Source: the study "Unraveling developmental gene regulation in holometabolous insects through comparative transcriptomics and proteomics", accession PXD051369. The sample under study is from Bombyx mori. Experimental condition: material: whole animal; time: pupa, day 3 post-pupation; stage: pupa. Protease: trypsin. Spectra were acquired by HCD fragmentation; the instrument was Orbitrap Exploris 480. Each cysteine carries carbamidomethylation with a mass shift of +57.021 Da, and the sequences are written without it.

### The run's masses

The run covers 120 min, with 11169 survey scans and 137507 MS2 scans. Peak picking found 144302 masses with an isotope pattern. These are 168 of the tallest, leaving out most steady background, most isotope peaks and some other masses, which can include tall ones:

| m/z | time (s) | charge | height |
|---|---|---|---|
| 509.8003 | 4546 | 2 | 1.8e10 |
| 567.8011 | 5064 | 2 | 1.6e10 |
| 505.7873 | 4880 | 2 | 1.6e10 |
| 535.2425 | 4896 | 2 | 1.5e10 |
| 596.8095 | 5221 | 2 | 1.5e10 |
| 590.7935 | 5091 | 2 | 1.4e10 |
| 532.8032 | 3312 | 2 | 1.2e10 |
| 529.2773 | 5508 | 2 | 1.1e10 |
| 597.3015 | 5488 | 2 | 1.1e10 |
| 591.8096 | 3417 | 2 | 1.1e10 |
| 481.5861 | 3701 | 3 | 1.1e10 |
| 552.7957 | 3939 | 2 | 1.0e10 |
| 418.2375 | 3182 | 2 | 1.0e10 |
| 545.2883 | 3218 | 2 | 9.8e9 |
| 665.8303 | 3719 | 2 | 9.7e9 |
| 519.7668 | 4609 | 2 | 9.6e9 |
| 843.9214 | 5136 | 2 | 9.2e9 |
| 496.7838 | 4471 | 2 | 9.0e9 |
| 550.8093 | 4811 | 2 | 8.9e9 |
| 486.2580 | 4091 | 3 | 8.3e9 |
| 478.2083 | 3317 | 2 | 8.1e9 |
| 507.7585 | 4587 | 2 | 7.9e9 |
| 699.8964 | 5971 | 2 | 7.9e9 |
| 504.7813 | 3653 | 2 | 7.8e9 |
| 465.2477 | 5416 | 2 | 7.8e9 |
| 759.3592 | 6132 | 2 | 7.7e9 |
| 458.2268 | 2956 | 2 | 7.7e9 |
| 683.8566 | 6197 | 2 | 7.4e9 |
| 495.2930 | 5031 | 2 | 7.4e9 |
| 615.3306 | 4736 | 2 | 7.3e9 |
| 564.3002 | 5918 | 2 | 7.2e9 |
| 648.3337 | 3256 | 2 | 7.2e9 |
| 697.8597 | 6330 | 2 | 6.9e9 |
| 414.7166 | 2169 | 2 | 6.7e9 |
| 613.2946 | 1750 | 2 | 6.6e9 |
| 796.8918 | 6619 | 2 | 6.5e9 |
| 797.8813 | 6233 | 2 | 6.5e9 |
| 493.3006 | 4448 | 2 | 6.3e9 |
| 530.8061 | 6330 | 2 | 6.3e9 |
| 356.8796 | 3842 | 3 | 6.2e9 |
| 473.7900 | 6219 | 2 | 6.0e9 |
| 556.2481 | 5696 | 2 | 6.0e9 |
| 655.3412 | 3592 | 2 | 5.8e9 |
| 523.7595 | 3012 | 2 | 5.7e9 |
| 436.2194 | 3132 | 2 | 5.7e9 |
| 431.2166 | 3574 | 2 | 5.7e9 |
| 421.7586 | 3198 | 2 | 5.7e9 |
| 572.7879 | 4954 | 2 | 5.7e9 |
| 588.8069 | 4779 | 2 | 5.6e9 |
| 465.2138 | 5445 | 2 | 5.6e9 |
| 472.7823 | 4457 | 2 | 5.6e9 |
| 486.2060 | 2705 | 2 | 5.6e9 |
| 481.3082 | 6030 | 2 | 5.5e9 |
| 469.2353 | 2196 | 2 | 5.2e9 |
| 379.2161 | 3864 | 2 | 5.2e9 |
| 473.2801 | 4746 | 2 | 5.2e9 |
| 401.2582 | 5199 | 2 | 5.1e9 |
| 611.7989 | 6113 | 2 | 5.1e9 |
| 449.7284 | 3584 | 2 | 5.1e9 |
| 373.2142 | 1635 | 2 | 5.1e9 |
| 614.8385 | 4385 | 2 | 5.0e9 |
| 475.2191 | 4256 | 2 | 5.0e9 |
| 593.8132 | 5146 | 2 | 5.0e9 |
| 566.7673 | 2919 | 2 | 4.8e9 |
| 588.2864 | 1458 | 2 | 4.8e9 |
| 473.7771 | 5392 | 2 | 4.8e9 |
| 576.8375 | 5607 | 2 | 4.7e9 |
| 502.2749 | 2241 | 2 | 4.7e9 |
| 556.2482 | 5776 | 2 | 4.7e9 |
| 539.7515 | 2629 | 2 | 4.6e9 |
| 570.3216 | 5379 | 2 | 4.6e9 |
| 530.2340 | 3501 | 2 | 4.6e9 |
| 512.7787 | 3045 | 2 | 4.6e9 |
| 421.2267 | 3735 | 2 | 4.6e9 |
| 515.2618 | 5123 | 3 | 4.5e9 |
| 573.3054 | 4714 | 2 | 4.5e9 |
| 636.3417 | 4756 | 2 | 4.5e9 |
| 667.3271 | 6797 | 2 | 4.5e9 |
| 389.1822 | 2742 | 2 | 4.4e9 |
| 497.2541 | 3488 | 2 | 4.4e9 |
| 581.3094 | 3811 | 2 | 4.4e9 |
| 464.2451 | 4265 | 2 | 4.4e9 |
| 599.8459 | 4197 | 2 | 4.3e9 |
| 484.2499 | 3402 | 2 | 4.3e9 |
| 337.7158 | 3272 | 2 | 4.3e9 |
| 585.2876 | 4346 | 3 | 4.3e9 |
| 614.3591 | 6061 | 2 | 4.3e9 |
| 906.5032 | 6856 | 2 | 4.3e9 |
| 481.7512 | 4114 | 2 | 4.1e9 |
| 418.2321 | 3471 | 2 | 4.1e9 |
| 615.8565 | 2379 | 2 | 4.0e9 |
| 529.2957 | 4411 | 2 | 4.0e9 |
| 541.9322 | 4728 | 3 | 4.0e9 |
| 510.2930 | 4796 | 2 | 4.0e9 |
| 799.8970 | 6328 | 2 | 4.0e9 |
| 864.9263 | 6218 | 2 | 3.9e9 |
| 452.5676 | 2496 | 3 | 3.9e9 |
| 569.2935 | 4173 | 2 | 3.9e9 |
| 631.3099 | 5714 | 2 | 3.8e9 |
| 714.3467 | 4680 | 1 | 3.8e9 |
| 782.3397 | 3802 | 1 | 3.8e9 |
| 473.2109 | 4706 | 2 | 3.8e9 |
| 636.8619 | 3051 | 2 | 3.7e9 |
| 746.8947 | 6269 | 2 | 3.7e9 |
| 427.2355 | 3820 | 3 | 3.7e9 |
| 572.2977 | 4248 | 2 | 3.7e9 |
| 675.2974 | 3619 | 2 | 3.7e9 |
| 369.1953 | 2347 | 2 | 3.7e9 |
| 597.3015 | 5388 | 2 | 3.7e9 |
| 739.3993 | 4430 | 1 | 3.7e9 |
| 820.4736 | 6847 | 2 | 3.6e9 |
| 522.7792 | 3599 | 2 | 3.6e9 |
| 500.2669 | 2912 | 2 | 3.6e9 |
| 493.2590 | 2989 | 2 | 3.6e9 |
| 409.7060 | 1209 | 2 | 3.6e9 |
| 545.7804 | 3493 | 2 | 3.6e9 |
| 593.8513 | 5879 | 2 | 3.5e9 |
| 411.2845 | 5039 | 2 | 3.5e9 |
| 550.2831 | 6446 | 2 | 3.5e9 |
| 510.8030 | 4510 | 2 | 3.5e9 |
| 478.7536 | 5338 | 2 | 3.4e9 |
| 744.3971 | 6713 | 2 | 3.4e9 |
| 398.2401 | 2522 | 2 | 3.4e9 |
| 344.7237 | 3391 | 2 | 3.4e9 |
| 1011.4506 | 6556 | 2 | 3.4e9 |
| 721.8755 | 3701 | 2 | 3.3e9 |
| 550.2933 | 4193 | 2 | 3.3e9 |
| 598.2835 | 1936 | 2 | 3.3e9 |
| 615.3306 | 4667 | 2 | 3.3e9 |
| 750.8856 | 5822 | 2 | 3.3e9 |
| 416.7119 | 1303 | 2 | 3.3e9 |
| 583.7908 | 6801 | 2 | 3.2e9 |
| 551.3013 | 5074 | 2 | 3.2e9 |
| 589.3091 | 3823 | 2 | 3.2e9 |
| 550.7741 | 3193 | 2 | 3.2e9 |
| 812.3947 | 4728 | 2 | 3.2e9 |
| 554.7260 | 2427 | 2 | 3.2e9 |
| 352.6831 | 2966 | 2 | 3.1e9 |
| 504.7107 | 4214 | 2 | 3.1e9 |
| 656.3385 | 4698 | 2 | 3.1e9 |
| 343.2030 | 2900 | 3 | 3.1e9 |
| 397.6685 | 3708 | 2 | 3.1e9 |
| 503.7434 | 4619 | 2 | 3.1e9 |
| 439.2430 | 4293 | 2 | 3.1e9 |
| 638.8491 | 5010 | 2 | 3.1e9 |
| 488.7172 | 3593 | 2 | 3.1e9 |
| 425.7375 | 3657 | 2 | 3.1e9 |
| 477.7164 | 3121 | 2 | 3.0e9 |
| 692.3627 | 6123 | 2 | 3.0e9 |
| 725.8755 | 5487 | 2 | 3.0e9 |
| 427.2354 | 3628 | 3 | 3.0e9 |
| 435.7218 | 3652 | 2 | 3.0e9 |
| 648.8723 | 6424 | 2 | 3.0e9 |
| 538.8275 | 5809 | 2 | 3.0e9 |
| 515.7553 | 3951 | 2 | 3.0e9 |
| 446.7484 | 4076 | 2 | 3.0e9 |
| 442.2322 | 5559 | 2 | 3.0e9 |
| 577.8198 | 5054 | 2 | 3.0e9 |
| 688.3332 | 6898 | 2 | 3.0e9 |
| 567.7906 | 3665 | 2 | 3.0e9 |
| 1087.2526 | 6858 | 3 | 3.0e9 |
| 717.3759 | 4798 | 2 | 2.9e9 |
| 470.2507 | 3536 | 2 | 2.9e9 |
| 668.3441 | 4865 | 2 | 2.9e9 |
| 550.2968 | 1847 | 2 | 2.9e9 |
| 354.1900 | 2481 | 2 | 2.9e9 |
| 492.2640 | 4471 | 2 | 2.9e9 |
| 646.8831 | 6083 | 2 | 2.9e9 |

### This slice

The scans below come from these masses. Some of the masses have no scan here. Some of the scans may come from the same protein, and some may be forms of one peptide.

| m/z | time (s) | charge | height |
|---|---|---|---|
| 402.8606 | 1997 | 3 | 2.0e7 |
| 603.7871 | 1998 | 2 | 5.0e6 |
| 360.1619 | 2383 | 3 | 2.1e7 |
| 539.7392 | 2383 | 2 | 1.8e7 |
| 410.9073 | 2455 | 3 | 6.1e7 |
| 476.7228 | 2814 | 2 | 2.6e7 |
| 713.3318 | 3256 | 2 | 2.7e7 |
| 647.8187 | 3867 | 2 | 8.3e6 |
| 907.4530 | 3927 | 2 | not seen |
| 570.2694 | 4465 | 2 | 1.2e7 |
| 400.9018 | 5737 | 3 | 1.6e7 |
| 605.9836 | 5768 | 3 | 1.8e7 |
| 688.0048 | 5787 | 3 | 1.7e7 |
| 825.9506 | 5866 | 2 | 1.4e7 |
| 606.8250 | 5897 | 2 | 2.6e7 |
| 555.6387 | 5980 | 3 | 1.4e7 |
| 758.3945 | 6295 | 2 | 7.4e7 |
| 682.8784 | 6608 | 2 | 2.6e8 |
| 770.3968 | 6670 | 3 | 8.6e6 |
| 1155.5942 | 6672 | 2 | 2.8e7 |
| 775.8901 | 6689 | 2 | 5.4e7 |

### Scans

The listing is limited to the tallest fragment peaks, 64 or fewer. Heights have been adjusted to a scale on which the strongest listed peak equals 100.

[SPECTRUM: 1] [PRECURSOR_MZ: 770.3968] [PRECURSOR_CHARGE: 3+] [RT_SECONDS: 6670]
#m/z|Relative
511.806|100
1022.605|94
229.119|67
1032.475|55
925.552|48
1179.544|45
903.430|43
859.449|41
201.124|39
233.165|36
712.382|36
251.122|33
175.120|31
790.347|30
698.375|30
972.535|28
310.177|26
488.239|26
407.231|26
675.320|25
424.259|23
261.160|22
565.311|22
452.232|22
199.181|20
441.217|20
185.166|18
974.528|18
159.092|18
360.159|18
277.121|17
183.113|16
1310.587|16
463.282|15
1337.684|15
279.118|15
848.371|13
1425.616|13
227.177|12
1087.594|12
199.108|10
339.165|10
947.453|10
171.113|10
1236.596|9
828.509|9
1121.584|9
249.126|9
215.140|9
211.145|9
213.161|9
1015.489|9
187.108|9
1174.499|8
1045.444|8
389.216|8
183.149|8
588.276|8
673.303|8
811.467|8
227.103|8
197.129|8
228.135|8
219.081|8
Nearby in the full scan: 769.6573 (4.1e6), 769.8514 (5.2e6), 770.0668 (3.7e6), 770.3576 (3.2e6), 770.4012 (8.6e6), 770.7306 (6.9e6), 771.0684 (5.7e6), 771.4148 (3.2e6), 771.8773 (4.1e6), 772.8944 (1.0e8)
Fragment assignments:
511.806  y9^2+
1022.605  y9
925.552  y8
175.120  y1
310.177  b3-18
185.166  a2
159.092  imm(W)
463.282  y8^2+
828.509  y7
213.161  b2
1174.499  b10
1045.444  b9
673.303  b6
811.467  y7-17
Assignment: VLDTEDWADELPPEQIAVLR
Reliability: strong, 90%
Probably co-isolated: LDMFELDSFMYK (2+), giving b2 229.119, b3 360.159, y3 441.217, y5 675.320, y6 790.347, y7 903.430, y8 1032.475, y9 1179.544, y10 1310.587, y11 1425.616

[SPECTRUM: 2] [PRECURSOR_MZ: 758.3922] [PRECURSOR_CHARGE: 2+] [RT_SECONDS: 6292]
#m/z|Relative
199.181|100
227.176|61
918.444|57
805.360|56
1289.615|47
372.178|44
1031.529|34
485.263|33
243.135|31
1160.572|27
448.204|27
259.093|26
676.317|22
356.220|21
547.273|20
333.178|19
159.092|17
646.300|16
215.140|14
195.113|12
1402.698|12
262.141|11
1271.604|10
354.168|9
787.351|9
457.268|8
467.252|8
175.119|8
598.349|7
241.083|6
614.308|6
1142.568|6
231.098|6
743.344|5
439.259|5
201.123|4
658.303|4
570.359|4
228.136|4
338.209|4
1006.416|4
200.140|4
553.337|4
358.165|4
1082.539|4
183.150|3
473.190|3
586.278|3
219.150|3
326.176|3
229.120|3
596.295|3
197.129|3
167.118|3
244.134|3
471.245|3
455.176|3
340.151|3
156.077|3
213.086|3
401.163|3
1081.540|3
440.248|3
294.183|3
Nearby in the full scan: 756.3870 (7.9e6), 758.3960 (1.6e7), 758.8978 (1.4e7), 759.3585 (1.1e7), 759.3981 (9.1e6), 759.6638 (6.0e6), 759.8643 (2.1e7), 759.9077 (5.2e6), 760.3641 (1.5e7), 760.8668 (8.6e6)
Fragment assignments:
199.181  a2
227.176  b2
918.444  y8
805.360  y7
1289.615  y11
372.178  internal-LEE
1031.529  y9
485.263  b4
243.135  internal-LE
1160.572  y10
448.204  y4
259.093  internal-EE
676.317  y6
356.220  b3
547.273  y5
333.178  y3
215.140  internal-LE-28
1402.698  y12
262.141  y2
1271.604  y11-18
354.168  internal-LEE-18
787.351  y7-18
457.268  a4
467.252  b4-18
598.349  b5
241.083  internal-EE-18
1142.568  y10-18
231.098  internal-EE-28
201.123  internal-EV-28
658.303  y6-18
338.209  b3-18
358.165  internal-EEV
473.190  internal-EEVD
229.120  internal-EV
471.245  internal-IEEV
340.151  internal-EEV-18
Assignment: ILEELIEEVDADK
Reliability: very strong, 99%

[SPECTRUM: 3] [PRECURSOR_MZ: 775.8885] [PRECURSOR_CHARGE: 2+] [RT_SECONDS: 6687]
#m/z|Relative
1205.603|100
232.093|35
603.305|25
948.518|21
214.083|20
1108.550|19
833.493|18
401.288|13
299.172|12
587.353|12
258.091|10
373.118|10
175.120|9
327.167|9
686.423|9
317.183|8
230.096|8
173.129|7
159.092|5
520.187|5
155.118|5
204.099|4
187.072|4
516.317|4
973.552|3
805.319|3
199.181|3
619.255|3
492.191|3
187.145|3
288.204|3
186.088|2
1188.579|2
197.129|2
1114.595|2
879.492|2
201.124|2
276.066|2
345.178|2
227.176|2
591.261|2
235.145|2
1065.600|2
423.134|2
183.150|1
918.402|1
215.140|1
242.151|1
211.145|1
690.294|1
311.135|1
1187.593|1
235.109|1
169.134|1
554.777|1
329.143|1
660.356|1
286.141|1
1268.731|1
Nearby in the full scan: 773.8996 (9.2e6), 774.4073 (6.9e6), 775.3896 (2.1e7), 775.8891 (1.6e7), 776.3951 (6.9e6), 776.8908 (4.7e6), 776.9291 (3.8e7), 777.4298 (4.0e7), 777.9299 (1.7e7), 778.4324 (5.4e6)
Fragment assignments:
1205.603  y10
232.093  b3
603.305  y10^2+
948.518  y8
214.083  b3-18
1108.550  y9
833.493  y7
401.288  y3
587.353  y5
258.091  internal-PC
373.118  internal-PCD
175.120  y1
327.167  b4-18
686.423  y6
317.183  a4
230.096  internal-PC-28
173.129  internal-SI-28
520.187  internal-PCDF
204.099  a3
187.072  internal-AD
516.317  y4
199.181  internal-IL-28
619.255  internal-PCDFV
288.204  y2
1188.579  y10-17
201.124  internal-SI
276.066  internal-CD
345.178  b4
227.176  internal-IL
423.134  internal-CDF
183.150  internal-IP-28
211.145  internal-IP
690.294  internal-PCDFVA
1187.593  y10-18
554.777  y9^2+
286.141  internal-VAD
Assignment: SGSIPCDFVADILR at M+1
Reliability: very strong, 99%

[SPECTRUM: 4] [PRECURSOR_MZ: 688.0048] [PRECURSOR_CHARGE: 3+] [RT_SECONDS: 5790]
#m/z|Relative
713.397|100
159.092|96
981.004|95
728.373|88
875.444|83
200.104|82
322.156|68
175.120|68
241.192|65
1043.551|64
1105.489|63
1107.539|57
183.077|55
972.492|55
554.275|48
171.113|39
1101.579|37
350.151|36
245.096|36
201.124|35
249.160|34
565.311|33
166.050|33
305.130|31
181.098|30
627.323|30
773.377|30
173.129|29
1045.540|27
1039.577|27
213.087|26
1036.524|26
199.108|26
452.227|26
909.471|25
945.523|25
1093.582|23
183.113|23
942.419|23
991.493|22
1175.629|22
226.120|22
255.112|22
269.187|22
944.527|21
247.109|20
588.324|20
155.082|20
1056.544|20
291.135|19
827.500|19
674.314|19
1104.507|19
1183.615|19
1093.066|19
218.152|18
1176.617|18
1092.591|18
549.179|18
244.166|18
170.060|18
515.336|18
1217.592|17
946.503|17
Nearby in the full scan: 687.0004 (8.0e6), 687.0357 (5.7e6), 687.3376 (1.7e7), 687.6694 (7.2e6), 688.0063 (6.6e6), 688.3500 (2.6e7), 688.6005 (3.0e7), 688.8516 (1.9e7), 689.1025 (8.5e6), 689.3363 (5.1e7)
Fragment assignments: nothing assigned
Assignment: no peptide assigned

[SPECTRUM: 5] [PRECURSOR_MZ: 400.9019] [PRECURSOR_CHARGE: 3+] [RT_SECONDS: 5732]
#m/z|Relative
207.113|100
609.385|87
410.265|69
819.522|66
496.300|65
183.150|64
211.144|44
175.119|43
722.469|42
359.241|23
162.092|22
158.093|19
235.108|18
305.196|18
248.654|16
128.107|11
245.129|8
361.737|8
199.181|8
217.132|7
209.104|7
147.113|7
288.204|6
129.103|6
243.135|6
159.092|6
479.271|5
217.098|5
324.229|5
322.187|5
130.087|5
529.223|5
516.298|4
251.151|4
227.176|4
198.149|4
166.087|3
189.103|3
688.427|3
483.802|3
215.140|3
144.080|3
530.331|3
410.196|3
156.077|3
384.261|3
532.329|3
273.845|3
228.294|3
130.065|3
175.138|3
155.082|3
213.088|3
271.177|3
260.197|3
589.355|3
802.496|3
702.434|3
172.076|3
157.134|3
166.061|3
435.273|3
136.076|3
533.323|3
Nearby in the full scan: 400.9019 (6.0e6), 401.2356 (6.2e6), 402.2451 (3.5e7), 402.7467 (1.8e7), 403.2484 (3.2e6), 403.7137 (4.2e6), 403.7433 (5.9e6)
Fragment assignments:
207.113  a2
609.385  y5
410.265  y7^2+
819.522  y7
496.300  y4
183.150  internal-PI-28
211.144  internal-PI
175.119  y1
722.469  y6
359.241  y3
158.093  y1-17
235.108  b2
305.196  y5^2+
248.654  y4^2+
245.129  internal-FP
361.737  y6^2+
199.181  internal-II-28
209.104  internal-HA
288.204  y2
479.271  y4-17
217.098  b2-18
324.229  internal-PII
322.187  internal-IHA
251.151  internal-IH
227.176  internal-II
483.802  y8^2+
532.329  internal-PIIHA
273.845  y7^3+
271.177  y2-17
802.496  y7-17
435.273  internal-IIHA
Assignment: FSFPIIHAIR
Reliability: very strong, 99%

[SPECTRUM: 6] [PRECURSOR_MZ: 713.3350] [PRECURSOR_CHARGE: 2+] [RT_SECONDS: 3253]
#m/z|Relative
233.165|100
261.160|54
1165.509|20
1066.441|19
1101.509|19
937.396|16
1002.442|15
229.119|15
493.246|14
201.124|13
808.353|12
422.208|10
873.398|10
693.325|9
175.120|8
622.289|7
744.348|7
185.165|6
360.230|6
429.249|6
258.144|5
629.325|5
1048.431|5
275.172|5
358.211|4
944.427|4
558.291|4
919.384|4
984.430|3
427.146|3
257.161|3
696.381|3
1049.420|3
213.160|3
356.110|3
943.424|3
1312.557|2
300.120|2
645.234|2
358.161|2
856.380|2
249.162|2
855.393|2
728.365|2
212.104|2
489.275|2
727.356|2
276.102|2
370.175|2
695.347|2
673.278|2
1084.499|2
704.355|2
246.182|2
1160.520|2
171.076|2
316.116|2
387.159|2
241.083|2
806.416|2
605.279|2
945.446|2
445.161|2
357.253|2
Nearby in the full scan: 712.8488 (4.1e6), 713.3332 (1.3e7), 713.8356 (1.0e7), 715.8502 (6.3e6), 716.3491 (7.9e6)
Fragment assignments:
233.165  a2
261.160  b2
1165.509  y10
1066.441  y9
1101.509  y10-64
937.396  y8
1002.442  y9-64
229.119  internal-VE
493.246  y4
201.124  internal-VE-28
808.353  y7
422.208  y3
873.398  y8-64
693.325  y6
622.289  y5
185.165  internal-IV-28
360.230  b3
429.249  y4-64
258.144  y2-17
629.325  y6-64
1048.431  y9-18
275.172  y2
358.211  y3-64
558.291  y5-64
919.384  y8-18
257.161  y2-18
1049.420  y9-17
213.160  internal-IV
358.161  internal-VEE
489.275  b4
276.102  internal-M(ox)Q
316.116  internal-EDA
445.161  internal-EEDA
Assignment: FIVEEDAEAM(ox)QK
Reliability: very strong, 99%

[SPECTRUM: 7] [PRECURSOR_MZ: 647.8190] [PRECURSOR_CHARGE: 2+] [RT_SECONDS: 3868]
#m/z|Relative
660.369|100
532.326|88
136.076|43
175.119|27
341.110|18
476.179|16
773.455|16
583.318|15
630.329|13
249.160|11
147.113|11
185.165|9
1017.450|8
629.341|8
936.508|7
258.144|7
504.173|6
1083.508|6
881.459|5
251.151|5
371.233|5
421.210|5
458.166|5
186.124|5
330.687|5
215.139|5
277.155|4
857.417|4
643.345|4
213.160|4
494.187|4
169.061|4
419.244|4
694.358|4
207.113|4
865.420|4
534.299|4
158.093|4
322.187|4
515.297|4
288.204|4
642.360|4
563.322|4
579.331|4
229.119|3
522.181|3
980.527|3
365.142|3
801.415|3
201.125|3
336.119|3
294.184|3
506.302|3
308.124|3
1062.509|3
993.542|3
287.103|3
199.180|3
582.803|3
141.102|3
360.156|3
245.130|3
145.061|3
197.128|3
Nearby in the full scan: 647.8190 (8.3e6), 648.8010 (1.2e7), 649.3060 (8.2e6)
Fragment assignments:
660.369  y6
136.076  imm(Y)
175.119  y1
341.110  b4-18
773.455  y7
249.160  internal-YI-28
936.508  y8
504.173  b5-18
330.687  y6^2+
277.155  internal-YI
643.345  y6-17
494.187  a5
169.061  b2-18
158.093  y1-17
288.204  y2
642.360  y6-18
563.322  y5
522.181  b5
201.125  internal-SL
336.119  internal-N(deam)GY
993.542  y9
Assignment: EGN(deam)GYIPTSSLR
Reliability: very strong, 99%

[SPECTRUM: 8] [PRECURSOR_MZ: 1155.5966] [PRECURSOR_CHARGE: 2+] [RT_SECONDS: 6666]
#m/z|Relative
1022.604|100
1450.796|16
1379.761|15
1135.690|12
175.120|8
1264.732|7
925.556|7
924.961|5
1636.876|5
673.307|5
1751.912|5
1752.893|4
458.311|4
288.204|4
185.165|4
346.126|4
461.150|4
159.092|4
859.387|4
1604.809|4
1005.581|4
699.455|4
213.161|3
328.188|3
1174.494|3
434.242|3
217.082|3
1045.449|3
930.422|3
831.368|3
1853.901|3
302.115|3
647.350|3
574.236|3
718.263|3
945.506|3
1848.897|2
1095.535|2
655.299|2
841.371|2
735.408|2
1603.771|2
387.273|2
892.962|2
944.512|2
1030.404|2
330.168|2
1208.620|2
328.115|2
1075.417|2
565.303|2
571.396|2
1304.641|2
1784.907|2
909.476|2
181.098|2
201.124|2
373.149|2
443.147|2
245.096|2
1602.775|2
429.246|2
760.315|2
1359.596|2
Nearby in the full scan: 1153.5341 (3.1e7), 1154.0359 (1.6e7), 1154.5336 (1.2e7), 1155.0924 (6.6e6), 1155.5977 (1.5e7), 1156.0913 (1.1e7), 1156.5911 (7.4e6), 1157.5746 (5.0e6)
Fragment assignments:
1022.604  y9
1450.796  y13
1379.761  y12
1135.690  y10
175.120  y1
1264.732  y11
925.556  y8
1636.876  y14
673.307  b6
1751.912  y15
458.311  y4
288.204  y2
185.165  a2
346.126  internal-DTE
461.150  internal-DTED
159.092  imm(W)
859.387  b7
1005.581  y9-17
699.455  y6
213.161  b2
328.188  b3
1174.494  b10
217.082  internal-DT
1045.449  b9
930.422  b8
302.115  internal-DW
655.299  b6-18
841.371  b7-18
387.273  y3
330.168  internal-LDT
328.115  internal-DTE-18
565.303  internal-PPEQI
571.396  y5
Assignment: VLDTEDWADELPPEQIAVLR at M+1
Reliability: very strong, 99%

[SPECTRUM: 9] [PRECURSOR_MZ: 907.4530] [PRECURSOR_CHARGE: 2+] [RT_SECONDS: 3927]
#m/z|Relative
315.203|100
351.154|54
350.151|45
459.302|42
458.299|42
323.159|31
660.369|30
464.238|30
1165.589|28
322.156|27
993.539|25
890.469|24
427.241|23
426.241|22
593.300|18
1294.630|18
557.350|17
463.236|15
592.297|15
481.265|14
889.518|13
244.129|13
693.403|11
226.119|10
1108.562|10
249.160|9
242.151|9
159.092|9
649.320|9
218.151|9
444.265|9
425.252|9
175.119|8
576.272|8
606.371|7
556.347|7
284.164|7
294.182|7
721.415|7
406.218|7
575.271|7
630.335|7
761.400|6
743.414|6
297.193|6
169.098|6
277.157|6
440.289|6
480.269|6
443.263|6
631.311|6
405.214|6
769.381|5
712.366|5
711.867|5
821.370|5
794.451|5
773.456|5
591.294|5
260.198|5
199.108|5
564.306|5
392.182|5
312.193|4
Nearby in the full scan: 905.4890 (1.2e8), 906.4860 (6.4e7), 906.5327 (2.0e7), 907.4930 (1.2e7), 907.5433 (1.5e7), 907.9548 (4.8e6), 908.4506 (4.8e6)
Against scan 7, the neutral mass is about 519.27 Da heavier. Shared peaks include that scan's y1, y6, y7 and y9.
Fragment assignments:
660.369  y6
1165.589  y11
993.539  y9
1294.630  y12
1108.562  y10
249.160  a2
649.320  b5
175.119  y1
277.157  b2
631.311  b5-18
769.381  y14^2+
712.366  y13^2+ 13C
711.867  y13^2+
821.370  b7
773.456  y7
392.182  b3
Assignment: LYDKEGN(deam)GYIPTSSLR
Reliability: very strong, 99%

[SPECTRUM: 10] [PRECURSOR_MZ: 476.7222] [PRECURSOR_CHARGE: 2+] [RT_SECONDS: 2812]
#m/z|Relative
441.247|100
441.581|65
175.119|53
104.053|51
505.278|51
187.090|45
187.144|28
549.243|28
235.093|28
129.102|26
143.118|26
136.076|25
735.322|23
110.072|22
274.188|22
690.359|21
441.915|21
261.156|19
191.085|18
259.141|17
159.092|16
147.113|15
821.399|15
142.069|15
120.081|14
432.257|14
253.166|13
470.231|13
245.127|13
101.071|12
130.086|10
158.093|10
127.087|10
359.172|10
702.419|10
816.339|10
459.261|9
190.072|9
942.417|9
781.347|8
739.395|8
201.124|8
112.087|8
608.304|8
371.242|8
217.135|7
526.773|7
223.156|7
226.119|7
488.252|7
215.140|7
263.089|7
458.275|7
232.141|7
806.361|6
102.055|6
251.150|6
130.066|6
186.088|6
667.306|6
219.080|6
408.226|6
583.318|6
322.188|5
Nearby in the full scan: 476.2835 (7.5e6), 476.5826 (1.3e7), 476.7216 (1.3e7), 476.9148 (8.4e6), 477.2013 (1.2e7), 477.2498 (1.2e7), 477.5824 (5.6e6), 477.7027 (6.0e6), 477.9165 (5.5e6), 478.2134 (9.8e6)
Fragment assignments:
104.053  imm(M)
505.278  y4
235.093  a2
129.102  y1-18
690.359  y6
261.156  y2
147.113  y1
821.399  y7
120.081  imm(F)
101.071  imm(Q)
130.086  y1-17
359.172  internal-PFN
488.252  y4-17
263.089  b2
408.226  y3
Assignment: MMGQPFNK
Reliability: very strong, 99%

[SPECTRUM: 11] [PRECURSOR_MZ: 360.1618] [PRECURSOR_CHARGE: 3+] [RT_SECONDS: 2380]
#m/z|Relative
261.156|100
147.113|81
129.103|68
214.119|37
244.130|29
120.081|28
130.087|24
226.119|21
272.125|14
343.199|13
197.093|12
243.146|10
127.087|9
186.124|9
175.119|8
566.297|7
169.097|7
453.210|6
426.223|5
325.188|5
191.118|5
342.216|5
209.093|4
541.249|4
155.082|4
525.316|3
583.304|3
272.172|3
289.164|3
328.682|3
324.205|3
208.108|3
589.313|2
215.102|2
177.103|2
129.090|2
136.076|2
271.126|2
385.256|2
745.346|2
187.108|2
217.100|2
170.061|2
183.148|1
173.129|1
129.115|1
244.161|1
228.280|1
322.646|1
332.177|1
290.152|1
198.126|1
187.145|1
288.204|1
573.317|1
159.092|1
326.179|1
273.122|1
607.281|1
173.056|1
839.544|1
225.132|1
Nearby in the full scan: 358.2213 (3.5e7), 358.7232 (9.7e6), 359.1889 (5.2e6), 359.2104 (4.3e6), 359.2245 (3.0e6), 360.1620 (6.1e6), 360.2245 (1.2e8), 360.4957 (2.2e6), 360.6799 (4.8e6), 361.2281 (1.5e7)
Fragment assignments:
120.081  imm(F)
175.119  y1
426.223  y3
191.118  a2
541.249  y4
289.164  y2
271.126  y4^2+
745.346  y6
129.115  imm(R)
Assignment: AFDGFDHNR
Reliability: strong, 90%

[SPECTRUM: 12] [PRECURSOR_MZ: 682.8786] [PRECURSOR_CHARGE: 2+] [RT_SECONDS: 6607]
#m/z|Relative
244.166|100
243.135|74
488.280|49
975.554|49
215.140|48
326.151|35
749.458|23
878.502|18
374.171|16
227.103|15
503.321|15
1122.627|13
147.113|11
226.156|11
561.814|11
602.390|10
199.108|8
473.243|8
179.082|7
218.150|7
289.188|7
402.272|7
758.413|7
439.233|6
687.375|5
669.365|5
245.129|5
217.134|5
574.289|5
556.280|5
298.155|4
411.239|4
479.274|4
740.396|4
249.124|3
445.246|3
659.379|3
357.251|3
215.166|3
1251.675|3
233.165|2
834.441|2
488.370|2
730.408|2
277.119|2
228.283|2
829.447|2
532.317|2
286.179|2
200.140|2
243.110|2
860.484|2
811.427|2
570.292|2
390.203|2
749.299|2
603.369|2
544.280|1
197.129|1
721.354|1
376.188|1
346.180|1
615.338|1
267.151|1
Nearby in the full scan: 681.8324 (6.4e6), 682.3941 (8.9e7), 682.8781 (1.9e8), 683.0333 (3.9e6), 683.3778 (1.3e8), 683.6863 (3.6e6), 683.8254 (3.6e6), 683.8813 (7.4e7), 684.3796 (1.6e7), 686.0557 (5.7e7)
Fragment assignments:
243.135  b2
488.280  y9^2+
975.554  y9
215.140  a2
749.458  y7
878.502  y8
374.171  internal-EFP
227.103  internal-PE
503.321  y5
1122.627  y10
147.113  y1
561.814  y10^2+
602.390  y6
199.108  internal-PE-28
473.243  internal-PEFV
218.150  y2
289.188  y3
402.272  y4
687.375  internal-PEFVTL
245.129  internal-FP
217.134  internal-FP-28
574.289  internal-PEFVT
479.274  y9-18^2+
249.124  internal-EF-28
1251.675  y11
277.119  internal-EF
286.179  internal-TLA
200.140  y2-18
860.484  y8-18
390.203  b3
376.188  internal-EFV
Assignment: LEFPEFVTLAAK
Reliability: very strong, 99%

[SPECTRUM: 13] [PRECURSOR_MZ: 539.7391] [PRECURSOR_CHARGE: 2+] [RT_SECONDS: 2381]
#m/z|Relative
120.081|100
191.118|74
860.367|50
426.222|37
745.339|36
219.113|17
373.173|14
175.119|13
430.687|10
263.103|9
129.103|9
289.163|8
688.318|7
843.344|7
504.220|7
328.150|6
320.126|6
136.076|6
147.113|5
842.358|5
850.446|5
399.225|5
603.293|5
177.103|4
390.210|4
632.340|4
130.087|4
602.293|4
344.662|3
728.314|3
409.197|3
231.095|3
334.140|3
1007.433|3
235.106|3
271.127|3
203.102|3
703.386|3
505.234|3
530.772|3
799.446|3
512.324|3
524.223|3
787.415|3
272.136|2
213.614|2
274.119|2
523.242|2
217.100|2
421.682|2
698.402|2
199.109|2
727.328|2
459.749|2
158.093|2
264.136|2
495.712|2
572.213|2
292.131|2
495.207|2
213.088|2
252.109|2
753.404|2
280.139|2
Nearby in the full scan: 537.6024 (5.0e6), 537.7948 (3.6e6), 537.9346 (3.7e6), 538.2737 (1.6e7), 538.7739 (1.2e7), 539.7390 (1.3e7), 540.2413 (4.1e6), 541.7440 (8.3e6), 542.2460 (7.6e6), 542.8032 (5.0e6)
The same neutral mass as scan 11, at another charge and at about the same time. The peaks in common include scan 11's y1, y2, y3, y4^2+ and y6.
Fragment assignments:
120.081  imm(F)
191.118  a2
860.367  y7
426.222  y3
745.339  y6
219.113  b2
373.173  y6^2+
175.119  y1
430.687  y7^2+
263.103  internal-FD
289.163  y2
688.318  y5
843.344  y7-17
504.220  y8^2+
320.126  internal-FDG
842.358  y7-18
344.662  y5^2+
728.314  y6-17
409.197  y3-17
334.140  b3
1007.433  y8
271.127  y4^2+
524.223  y4-17
272.136  y2-17
523.242  y4-18
421.682  y7-18^2+
727.328  y6-18
158.093  y1-17
495.712  y8-17^2+
252.109  internal-HN
Assignment: AFDGFDHNR
Reliability: very strong, 99%

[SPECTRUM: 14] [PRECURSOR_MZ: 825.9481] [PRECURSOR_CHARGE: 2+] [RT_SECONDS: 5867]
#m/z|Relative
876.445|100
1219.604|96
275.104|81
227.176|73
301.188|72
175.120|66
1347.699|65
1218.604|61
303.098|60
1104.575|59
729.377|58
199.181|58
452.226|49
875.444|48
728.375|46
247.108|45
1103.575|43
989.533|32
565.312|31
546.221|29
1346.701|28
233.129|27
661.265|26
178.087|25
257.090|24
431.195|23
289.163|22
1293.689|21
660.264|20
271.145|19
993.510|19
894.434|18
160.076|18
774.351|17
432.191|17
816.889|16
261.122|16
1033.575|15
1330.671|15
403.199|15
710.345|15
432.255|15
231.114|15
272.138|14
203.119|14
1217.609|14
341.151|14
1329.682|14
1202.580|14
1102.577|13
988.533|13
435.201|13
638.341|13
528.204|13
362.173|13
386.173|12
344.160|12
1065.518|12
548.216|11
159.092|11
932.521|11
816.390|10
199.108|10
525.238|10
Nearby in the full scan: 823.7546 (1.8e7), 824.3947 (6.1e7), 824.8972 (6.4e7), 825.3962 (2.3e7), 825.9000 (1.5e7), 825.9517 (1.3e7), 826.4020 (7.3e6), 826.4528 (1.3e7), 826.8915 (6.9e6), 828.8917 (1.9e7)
Fragment assignments:
227.176  b2
301.188  y3
199.181  a2
1293.689  y11
1033.575  y9
638.341  y11-18^2+
932.521  y8
Assignment: ILMPYTYIQQVPGK
Reliability: strong, 90%

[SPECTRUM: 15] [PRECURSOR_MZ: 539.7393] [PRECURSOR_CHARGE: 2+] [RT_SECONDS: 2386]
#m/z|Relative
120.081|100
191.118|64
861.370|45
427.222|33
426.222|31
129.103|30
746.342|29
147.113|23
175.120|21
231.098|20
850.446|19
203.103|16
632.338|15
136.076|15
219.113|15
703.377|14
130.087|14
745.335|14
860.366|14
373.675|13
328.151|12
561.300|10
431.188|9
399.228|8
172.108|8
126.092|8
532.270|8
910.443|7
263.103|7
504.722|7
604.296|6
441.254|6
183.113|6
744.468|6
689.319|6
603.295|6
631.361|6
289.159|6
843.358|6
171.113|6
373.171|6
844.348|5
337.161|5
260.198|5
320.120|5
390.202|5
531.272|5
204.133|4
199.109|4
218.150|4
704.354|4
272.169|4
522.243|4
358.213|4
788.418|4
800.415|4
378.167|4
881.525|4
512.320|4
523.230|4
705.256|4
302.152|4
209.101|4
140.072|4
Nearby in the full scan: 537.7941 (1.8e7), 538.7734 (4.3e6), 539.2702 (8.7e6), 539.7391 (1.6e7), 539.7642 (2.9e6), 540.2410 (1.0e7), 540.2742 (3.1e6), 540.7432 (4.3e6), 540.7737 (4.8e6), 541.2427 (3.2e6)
The same precursor as scan 13 and at about the same time. The peaks in common include scan 13's b2, y1, y2, y3, y6, y6^2+ and y7.
Fragment assignments:
120.081  imm(F)
191.118  a2
426.222  y3
175.120  y1
219.113  b2
745.335  y6
860.366  y7
289.159  y2
373.171  y6^2+
523.230  y4-18
Assignment: AFDGFDHNR
Reliability: strong, 95%

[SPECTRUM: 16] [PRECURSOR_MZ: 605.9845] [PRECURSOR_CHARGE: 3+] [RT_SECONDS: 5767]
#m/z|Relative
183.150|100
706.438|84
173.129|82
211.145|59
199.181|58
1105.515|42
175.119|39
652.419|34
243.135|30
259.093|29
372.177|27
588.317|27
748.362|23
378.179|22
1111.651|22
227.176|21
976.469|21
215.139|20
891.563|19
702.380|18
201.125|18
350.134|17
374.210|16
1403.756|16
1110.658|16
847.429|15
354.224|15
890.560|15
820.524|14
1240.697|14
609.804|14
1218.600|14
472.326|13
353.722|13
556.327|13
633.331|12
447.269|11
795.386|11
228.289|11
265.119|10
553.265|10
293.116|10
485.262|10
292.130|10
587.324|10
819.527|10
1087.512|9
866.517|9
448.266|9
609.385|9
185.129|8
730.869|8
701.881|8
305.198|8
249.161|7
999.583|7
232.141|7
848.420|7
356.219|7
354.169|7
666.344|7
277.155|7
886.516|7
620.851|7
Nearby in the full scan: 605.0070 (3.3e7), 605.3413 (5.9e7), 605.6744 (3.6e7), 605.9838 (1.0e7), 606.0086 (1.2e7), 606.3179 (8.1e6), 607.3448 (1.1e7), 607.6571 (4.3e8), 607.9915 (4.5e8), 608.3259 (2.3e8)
Relative to scan 2, this peptide measures about 300.16 Da heavier. Shared peaks include that scan's b2, b3 and b4. Moved by the same mass: that scan's y3 to 633.331 (y6 here), y4 to 748.362 (y7 here), y5 to 847.429 (y8 here), y6 to 976.469 (y9 here), y7 to 1105.515 (y10 here).
Fragment assignments:
199.181  a2
1105.515  y10
175.119  y1
372.177  internal-LEE
748.362  y7
227.176  b2
976.469  y9
847.429  y8
609.804  y11^2+
1218.600  y11
633.331  y6
447.269  y4
795.386  y14^2+
553.265  y10^2+
485.262  b4
1087.512  y10-18
730.869  y13^2+
232.141  y2
356.219  b3
354.169  internal-LEE-18
666.344  y12^2+
Assignment: ILEELIEEVDADKSGR
Reliability: very strong, 99%

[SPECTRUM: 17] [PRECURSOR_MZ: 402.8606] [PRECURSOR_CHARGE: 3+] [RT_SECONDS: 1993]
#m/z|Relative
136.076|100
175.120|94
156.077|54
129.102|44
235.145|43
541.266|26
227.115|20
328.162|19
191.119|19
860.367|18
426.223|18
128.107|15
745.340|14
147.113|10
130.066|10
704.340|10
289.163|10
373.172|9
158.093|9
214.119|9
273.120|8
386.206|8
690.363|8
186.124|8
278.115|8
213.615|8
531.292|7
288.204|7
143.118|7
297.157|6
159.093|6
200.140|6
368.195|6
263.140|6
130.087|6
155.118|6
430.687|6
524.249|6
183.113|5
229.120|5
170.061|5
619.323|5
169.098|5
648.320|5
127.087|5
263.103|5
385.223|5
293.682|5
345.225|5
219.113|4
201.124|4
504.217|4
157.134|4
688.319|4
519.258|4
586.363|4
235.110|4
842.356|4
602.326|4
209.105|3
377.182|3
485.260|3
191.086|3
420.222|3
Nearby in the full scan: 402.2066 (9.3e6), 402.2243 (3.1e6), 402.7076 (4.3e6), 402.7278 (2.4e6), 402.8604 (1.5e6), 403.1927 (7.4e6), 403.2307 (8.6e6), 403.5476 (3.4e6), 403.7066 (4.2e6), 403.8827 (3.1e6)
Relative to scan 15, this peptide measures about 128.10 Da heavier. The peaks in common include scan 15's y1, y2, y3, y6, y6^2+ and y7.
Fragment assignments:
175.120  y1
860.367  y7
426.223  y3
745.340  y6
289.163  y2
373.172  y6^2+
158.093  y1-17
213.615  y3^2+
200.140  b2
430.687  y7^2+
183.113  b2-17
648.320  b6-18
504.217  y8^2+
688.319  y5
519.258  b5
842.356  y7-18
Assignment: KAFDGFDHNR
Reliability: very strong, 99%

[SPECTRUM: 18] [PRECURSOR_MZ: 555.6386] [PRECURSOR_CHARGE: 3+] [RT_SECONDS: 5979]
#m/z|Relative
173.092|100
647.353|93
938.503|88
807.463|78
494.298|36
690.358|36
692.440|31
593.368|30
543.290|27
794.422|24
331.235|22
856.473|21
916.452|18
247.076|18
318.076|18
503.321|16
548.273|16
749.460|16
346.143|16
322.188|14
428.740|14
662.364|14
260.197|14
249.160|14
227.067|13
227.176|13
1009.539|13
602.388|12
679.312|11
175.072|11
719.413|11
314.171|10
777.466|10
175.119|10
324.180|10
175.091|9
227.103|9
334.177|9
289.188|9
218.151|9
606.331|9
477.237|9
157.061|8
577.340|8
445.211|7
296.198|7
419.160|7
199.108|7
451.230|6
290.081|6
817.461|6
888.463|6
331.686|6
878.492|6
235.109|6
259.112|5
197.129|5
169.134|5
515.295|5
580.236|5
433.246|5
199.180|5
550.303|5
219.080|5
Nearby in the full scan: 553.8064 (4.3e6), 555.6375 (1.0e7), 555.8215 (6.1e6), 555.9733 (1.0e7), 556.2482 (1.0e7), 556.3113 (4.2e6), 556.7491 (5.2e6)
Relative to scan 12, the neutral mass is about 300.15 Da heavier. Recurring here: that scan's y2, y3, y5, y6, y7 and y8. Shifted by that mass: that scan's b2 to 543.290 (b5 here), b3 to 690.358 (b6 here).
Fragment assignments:
690.358  b6
543.290  b5
916.452  b8
503.321  y5
749.460  y7
662.364  a6
602.388  y6
289.188  y3
218.151  y2
888.463  a8
878.492  y8
515.295  a5
Assignment: SGRLEFPEFVTLAAK
Reliability: strong, 90%

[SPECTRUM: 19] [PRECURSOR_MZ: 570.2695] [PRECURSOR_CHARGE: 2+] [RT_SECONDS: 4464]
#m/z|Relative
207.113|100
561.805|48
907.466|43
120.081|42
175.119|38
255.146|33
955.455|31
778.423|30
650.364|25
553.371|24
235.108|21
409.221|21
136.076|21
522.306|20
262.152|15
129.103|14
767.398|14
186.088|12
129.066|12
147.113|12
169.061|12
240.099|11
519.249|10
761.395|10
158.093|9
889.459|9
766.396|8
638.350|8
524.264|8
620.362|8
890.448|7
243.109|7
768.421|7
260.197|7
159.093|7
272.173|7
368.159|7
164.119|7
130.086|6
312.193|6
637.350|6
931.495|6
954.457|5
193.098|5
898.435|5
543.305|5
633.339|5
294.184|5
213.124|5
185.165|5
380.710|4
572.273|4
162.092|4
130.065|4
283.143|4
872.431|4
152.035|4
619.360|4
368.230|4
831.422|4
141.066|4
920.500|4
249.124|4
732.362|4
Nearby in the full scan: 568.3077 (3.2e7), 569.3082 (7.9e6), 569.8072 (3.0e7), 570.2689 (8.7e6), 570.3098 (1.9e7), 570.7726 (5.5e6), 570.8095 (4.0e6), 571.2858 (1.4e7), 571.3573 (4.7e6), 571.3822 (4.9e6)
Fragment assignments:
175.119  y1
136.076  imm(Y)
186.088  b2
169.061  b2-17
158.093  a2
766.396  y5
524.264  y3
243.109  b3
159.093  imm(W)
637.350  y4
954.457  y7
Assignment: GQGMEIYWR
Reliability: very strong, 99%

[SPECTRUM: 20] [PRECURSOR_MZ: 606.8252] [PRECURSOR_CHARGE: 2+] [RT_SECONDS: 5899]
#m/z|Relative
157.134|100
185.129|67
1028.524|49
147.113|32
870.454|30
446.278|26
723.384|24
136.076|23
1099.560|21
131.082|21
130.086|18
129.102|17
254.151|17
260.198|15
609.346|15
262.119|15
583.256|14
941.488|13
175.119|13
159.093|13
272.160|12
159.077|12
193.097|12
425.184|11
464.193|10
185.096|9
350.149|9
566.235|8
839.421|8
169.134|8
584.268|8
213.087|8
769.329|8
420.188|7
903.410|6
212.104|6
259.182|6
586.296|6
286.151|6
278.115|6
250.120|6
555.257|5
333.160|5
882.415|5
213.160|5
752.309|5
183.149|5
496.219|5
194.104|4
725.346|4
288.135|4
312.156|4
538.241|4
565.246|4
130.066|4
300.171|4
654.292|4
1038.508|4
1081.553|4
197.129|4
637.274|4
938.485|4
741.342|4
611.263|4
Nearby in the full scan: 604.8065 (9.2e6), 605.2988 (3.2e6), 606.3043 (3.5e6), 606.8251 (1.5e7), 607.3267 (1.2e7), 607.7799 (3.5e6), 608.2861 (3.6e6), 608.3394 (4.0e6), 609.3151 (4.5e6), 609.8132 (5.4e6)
Fragment assignments:
157.134  a2
185.129  b2
1028.524  y8
147.113  y1
870.454  y6
446.278  y3
723.384  y5
136.076  imm(Y)
1099.560  y9
131.082  internal-AS-28
130.086  y1-17
129.102  y1-18
254.151  b3-18
260.198  y2
609.346  y4
262.119  internal-FN
941.488  y7
159.093  imm(W)
272.160  b3
159.077  internal-AS
425.184  internal-FNY
464.193  internal-NYW
350.149  internal-YW
420.188  internal-SAFN
586.296  b6-18
278.115  internal-NY
250.120  internal-NY-28
496.219  internal-AFNY
300.171  internal-WL
1081.553  y9-18
611.263  internal-FNYW
Assignment: LASAFNYWLK
Reliability: very strong, 99%

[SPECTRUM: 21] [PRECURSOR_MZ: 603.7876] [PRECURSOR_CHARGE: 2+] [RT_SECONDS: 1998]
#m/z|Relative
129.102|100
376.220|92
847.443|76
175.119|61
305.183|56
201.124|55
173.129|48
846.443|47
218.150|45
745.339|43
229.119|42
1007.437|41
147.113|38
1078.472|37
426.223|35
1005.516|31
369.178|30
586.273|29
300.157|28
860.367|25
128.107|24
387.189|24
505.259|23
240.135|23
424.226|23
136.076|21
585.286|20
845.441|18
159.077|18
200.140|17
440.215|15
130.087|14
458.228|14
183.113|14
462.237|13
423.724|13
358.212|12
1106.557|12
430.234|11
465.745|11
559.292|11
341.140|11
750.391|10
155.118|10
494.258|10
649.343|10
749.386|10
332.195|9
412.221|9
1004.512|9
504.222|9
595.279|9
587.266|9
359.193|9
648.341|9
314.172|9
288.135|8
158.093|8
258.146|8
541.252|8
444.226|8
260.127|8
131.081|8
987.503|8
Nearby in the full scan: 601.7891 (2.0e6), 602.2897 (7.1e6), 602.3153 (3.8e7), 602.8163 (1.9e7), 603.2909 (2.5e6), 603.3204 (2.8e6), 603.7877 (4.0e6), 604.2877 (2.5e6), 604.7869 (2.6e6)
Same neutral mass as scan 17, at another charge and at about the same time. The peaks in common include that scan's b2, y1, y3, y6, y7 and y8^2+.
Fragment assignments:
175.119  y1
745.339  y6
1007.437  y8
1078.472  y9
426.223  y3
860.367  y7
200.140  b2
183.113  b2-17
462.237  b4
504.222  y8^2+
595.279  p-17^2+
158.093  y1-17
541.252  y4
444.226  b4-18
Assignment: KAFDGFDHNR
Reliability: very strong, 99%

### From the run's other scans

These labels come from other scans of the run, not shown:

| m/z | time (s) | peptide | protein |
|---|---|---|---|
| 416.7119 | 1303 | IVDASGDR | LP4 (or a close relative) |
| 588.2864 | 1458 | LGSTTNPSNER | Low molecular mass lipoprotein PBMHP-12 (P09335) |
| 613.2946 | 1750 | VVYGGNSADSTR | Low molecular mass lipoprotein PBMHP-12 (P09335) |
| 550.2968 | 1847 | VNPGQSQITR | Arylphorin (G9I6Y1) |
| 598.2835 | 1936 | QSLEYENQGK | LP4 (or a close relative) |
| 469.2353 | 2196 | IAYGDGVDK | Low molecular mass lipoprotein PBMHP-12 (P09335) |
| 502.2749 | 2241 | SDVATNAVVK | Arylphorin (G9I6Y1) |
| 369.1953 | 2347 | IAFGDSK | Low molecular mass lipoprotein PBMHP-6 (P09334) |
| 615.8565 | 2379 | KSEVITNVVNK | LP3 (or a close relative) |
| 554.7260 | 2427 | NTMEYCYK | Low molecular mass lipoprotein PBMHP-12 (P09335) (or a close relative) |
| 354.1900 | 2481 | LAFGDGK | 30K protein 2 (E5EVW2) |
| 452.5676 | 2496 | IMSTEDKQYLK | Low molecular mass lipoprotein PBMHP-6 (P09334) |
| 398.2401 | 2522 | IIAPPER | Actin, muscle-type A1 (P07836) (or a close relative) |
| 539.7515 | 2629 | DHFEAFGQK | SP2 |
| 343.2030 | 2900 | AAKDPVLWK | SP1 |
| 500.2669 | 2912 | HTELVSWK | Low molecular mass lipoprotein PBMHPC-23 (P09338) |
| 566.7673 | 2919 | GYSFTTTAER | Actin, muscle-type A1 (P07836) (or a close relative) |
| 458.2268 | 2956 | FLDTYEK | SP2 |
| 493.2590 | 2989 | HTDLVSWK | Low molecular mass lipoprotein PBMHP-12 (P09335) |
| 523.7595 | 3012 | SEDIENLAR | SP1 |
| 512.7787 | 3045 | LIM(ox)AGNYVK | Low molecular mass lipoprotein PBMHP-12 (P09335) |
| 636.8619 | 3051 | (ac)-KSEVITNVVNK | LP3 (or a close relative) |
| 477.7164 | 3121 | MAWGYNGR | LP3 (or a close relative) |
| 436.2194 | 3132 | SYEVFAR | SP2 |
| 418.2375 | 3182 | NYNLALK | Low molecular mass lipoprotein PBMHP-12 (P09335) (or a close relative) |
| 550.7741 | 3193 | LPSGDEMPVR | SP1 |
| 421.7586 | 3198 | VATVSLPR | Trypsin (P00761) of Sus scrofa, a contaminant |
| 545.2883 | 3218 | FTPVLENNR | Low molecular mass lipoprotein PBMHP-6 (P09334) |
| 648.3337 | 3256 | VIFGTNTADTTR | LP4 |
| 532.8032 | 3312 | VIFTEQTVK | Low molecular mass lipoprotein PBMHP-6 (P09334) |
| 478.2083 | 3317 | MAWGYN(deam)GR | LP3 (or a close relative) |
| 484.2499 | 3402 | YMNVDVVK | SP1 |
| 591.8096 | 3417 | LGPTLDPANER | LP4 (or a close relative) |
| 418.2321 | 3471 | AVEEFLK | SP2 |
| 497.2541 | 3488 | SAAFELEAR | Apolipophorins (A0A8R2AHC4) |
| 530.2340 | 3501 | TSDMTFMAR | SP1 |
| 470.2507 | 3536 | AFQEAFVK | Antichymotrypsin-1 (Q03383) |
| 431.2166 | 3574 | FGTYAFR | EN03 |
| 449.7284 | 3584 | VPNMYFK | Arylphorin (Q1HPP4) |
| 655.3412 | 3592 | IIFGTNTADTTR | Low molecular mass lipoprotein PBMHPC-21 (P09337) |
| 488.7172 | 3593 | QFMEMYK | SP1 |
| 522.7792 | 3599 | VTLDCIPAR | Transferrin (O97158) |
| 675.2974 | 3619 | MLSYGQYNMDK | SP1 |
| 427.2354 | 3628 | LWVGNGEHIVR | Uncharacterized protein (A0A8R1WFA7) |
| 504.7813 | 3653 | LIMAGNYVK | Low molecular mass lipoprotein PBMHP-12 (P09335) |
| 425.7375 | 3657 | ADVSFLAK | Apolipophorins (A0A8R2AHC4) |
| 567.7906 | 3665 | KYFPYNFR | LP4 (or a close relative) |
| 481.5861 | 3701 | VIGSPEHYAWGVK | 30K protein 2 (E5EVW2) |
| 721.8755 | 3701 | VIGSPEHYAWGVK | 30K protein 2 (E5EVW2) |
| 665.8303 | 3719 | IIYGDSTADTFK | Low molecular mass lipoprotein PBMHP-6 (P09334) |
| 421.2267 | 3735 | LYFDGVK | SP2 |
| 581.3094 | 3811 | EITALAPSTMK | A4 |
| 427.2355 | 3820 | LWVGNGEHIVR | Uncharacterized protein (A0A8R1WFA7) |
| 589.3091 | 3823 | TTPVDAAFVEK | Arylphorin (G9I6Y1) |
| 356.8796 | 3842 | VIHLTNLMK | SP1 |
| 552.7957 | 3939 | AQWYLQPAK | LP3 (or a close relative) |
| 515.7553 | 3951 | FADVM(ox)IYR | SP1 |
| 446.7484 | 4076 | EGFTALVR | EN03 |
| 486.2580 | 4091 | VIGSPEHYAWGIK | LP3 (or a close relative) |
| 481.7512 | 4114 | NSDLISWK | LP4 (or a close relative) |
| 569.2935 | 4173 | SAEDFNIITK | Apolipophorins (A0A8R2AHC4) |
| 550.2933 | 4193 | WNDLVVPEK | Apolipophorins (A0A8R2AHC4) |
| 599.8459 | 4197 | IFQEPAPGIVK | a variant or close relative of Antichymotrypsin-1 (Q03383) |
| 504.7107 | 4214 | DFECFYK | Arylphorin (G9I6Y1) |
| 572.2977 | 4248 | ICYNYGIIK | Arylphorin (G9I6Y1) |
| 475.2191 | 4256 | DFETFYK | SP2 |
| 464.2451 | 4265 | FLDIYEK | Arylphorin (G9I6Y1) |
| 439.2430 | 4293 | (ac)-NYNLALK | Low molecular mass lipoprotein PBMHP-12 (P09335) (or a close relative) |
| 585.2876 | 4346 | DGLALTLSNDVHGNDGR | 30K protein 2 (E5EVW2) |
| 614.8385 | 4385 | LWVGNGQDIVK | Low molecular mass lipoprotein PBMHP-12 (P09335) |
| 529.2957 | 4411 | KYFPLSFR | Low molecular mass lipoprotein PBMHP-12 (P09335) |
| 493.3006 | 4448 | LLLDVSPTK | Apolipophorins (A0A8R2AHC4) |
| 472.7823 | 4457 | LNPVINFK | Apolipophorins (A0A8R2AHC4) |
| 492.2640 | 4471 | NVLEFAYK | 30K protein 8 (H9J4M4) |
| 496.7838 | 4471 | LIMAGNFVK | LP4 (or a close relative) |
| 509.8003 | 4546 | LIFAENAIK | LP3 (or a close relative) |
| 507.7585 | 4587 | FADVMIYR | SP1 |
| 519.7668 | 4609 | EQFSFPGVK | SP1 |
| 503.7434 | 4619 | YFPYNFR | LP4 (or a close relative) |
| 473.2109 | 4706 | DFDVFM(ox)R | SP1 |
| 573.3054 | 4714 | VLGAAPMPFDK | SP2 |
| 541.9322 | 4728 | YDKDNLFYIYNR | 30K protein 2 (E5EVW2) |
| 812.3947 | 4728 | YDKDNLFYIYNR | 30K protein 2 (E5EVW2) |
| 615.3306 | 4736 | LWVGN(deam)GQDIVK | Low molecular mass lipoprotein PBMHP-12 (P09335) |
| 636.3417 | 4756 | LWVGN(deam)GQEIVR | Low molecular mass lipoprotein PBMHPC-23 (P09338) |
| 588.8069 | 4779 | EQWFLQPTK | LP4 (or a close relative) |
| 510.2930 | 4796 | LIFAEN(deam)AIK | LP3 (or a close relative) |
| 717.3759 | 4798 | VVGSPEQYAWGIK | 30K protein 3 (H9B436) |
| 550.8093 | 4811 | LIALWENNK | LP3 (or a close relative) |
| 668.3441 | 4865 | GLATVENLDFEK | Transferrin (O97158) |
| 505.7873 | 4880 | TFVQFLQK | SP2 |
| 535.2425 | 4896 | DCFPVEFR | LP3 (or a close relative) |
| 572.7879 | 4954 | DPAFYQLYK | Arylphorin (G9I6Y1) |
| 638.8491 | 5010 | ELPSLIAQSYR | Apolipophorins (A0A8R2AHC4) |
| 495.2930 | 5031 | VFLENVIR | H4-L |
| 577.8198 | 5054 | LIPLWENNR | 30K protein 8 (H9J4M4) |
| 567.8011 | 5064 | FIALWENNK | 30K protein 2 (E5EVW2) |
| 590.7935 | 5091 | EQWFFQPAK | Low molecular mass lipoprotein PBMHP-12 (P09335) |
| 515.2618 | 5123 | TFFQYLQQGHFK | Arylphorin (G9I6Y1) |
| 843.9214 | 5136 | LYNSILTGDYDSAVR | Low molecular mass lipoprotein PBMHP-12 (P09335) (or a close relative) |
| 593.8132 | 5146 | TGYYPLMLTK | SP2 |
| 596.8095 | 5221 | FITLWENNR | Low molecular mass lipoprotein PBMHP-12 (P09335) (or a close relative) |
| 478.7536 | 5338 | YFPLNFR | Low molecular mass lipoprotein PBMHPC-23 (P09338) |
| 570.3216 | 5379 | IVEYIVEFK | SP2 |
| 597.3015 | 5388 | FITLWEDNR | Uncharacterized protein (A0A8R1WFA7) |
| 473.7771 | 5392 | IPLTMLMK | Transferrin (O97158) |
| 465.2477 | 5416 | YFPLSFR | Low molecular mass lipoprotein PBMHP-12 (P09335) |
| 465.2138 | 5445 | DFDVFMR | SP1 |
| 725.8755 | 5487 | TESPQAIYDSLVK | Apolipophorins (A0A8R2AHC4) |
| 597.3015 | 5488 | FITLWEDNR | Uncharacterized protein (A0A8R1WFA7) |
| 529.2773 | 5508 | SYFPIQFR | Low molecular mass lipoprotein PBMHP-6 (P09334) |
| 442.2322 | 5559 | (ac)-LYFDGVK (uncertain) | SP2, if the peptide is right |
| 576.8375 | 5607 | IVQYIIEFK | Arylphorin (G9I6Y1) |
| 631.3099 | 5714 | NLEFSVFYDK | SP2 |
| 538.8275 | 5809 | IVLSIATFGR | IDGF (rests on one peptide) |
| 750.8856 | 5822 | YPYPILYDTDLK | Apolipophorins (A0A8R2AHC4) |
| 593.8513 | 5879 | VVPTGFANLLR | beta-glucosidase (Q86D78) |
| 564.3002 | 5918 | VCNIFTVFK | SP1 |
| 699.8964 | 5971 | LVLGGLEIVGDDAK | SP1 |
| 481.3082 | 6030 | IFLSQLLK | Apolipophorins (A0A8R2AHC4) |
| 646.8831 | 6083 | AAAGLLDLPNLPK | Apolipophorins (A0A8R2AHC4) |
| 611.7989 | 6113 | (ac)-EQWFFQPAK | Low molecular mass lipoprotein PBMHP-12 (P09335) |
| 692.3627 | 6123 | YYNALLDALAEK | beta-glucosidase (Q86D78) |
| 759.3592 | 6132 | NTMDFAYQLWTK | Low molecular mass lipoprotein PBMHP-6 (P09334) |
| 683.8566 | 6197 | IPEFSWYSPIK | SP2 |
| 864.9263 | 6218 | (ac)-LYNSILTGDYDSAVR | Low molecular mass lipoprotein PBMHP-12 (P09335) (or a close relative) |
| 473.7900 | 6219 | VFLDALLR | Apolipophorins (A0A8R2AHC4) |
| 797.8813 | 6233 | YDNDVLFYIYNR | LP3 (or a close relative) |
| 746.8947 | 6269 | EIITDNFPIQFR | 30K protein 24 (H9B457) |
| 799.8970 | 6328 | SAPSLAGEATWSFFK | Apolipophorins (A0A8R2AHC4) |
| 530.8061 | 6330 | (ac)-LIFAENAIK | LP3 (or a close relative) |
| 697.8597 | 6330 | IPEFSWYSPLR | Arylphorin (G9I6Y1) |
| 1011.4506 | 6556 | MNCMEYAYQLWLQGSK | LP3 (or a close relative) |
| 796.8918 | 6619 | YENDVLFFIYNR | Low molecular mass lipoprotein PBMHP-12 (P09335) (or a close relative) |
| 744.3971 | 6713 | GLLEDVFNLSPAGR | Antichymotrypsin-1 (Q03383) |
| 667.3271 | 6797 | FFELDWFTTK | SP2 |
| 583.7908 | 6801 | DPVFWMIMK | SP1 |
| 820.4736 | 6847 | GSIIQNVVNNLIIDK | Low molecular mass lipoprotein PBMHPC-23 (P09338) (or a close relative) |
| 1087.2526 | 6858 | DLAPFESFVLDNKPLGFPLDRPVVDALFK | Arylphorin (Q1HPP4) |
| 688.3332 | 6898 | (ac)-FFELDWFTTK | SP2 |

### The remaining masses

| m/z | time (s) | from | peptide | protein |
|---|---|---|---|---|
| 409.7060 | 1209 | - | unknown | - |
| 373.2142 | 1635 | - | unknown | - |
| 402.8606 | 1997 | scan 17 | KAFDGFDHNR | Troponin C (Q1HPK1) |
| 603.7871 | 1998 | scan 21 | KAFDGFDHNR | Troponin C (Q1HPK1) |
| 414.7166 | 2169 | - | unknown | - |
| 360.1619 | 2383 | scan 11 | AFDGFDHNR | Troponin C (Q1HPK1) |
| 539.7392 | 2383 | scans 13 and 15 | AFDGFDHNR | Troponin C (Q1HPK1) |
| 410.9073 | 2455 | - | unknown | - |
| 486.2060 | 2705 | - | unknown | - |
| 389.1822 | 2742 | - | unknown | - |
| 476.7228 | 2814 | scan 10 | MMGQPFNK | Troponin C (Q1HPK1) |
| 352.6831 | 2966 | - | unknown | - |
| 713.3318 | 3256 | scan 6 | FIVEEDAEAM(ox)QK | Troponin C (Q1HPK1) |
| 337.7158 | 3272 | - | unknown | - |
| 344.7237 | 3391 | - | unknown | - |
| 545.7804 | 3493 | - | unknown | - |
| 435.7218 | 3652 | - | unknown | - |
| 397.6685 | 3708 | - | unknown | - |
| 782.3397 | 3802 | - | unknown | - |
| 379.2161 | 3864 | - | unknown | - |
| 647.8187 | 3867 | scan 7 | EGN(deam)GYIPTSSLR | Troponin C (Q1HPK1) |
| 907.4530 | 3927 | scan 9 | LYDKEGN(deam)GYIPTSSLR | Troponin C (Q1HPK1) |
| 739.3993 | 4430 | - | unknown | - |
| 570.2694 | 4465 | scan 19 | GQGMEIYWR | Geranylgeranyl pyrophosphate synthase (A0A8R2ALI5) |
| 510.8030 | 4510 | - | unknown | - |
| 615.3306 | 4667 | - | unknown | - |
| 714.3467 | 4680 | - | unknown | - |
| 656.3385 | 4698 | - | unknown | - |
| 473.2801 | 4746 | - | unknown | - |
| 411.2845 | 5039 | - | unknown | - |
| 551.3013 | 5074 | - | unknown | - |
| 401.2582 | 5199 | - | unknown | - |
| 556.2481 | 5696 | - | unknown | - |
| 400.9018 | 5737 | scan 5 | FSFPIIHAIR | Geranylgeranyl pyrophosphate synthase (A0A8R2ALI5) |
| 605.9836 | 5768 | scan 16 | ILEELIEEVDADKSGR | Troponin C (Q1HPK1) |
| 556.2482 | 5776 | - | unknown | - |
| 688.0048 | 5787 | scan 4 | unknown | - |
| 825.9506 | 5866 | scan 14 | ILMPYTYIQQVPGK | Geranylgeranyl pyrophosphate synthase (A0A8R2ALI5) |
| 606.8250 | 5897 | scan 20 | LASAFNYWLK | Geranylgeranyl pyrophosphate synthase (A0A8R2ALI5) |
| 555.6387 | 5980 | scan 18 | SGRLEFPEFVTLAAK | Troponin C (Q1HPK1) |
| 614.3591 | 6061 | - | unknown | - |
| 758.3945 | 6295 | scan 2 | ILEELIEEVDADK | Troponin C (Q1HPK1) |
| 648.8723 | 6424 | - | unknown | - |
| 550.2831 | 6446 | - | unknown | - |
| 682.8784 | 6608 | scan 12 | LEFPEFVTLAAK | Troponin C (Q1HPK1) |
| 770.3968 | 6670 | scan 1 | VLDTEDWADELPPEQIAVLR | Troponin C (Q1HPK1) |
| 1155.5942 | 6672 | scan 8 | VLDTEDWADELPPEQIAVLR at M+1 | Troponin C (Q1HPK1) |
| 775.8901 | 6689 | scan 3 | SGSIPCDFVADILR at M+1 | Troponin C (Q1HPK1) |
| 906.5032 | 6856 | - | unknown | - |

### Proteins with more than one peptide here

- Scans 1, 2, 3, 6, 7, 8, 9, 10, 11, 12, 13, 15, 16, 17, 18 and 21: 12 peptides of Troponin C (733030, Q1HPK1). These scans cover residues 2-53, 55-94 and 102-117 of its 159 residues.
- Scans 5, 14, 19 and 20: 4 peptides of Geranylgeranyl pyrophosphate synthase (A0A8R2ALI5). These scans cover residues 17-30, 36-45, 130-138 and 218-227 of its 313 residues.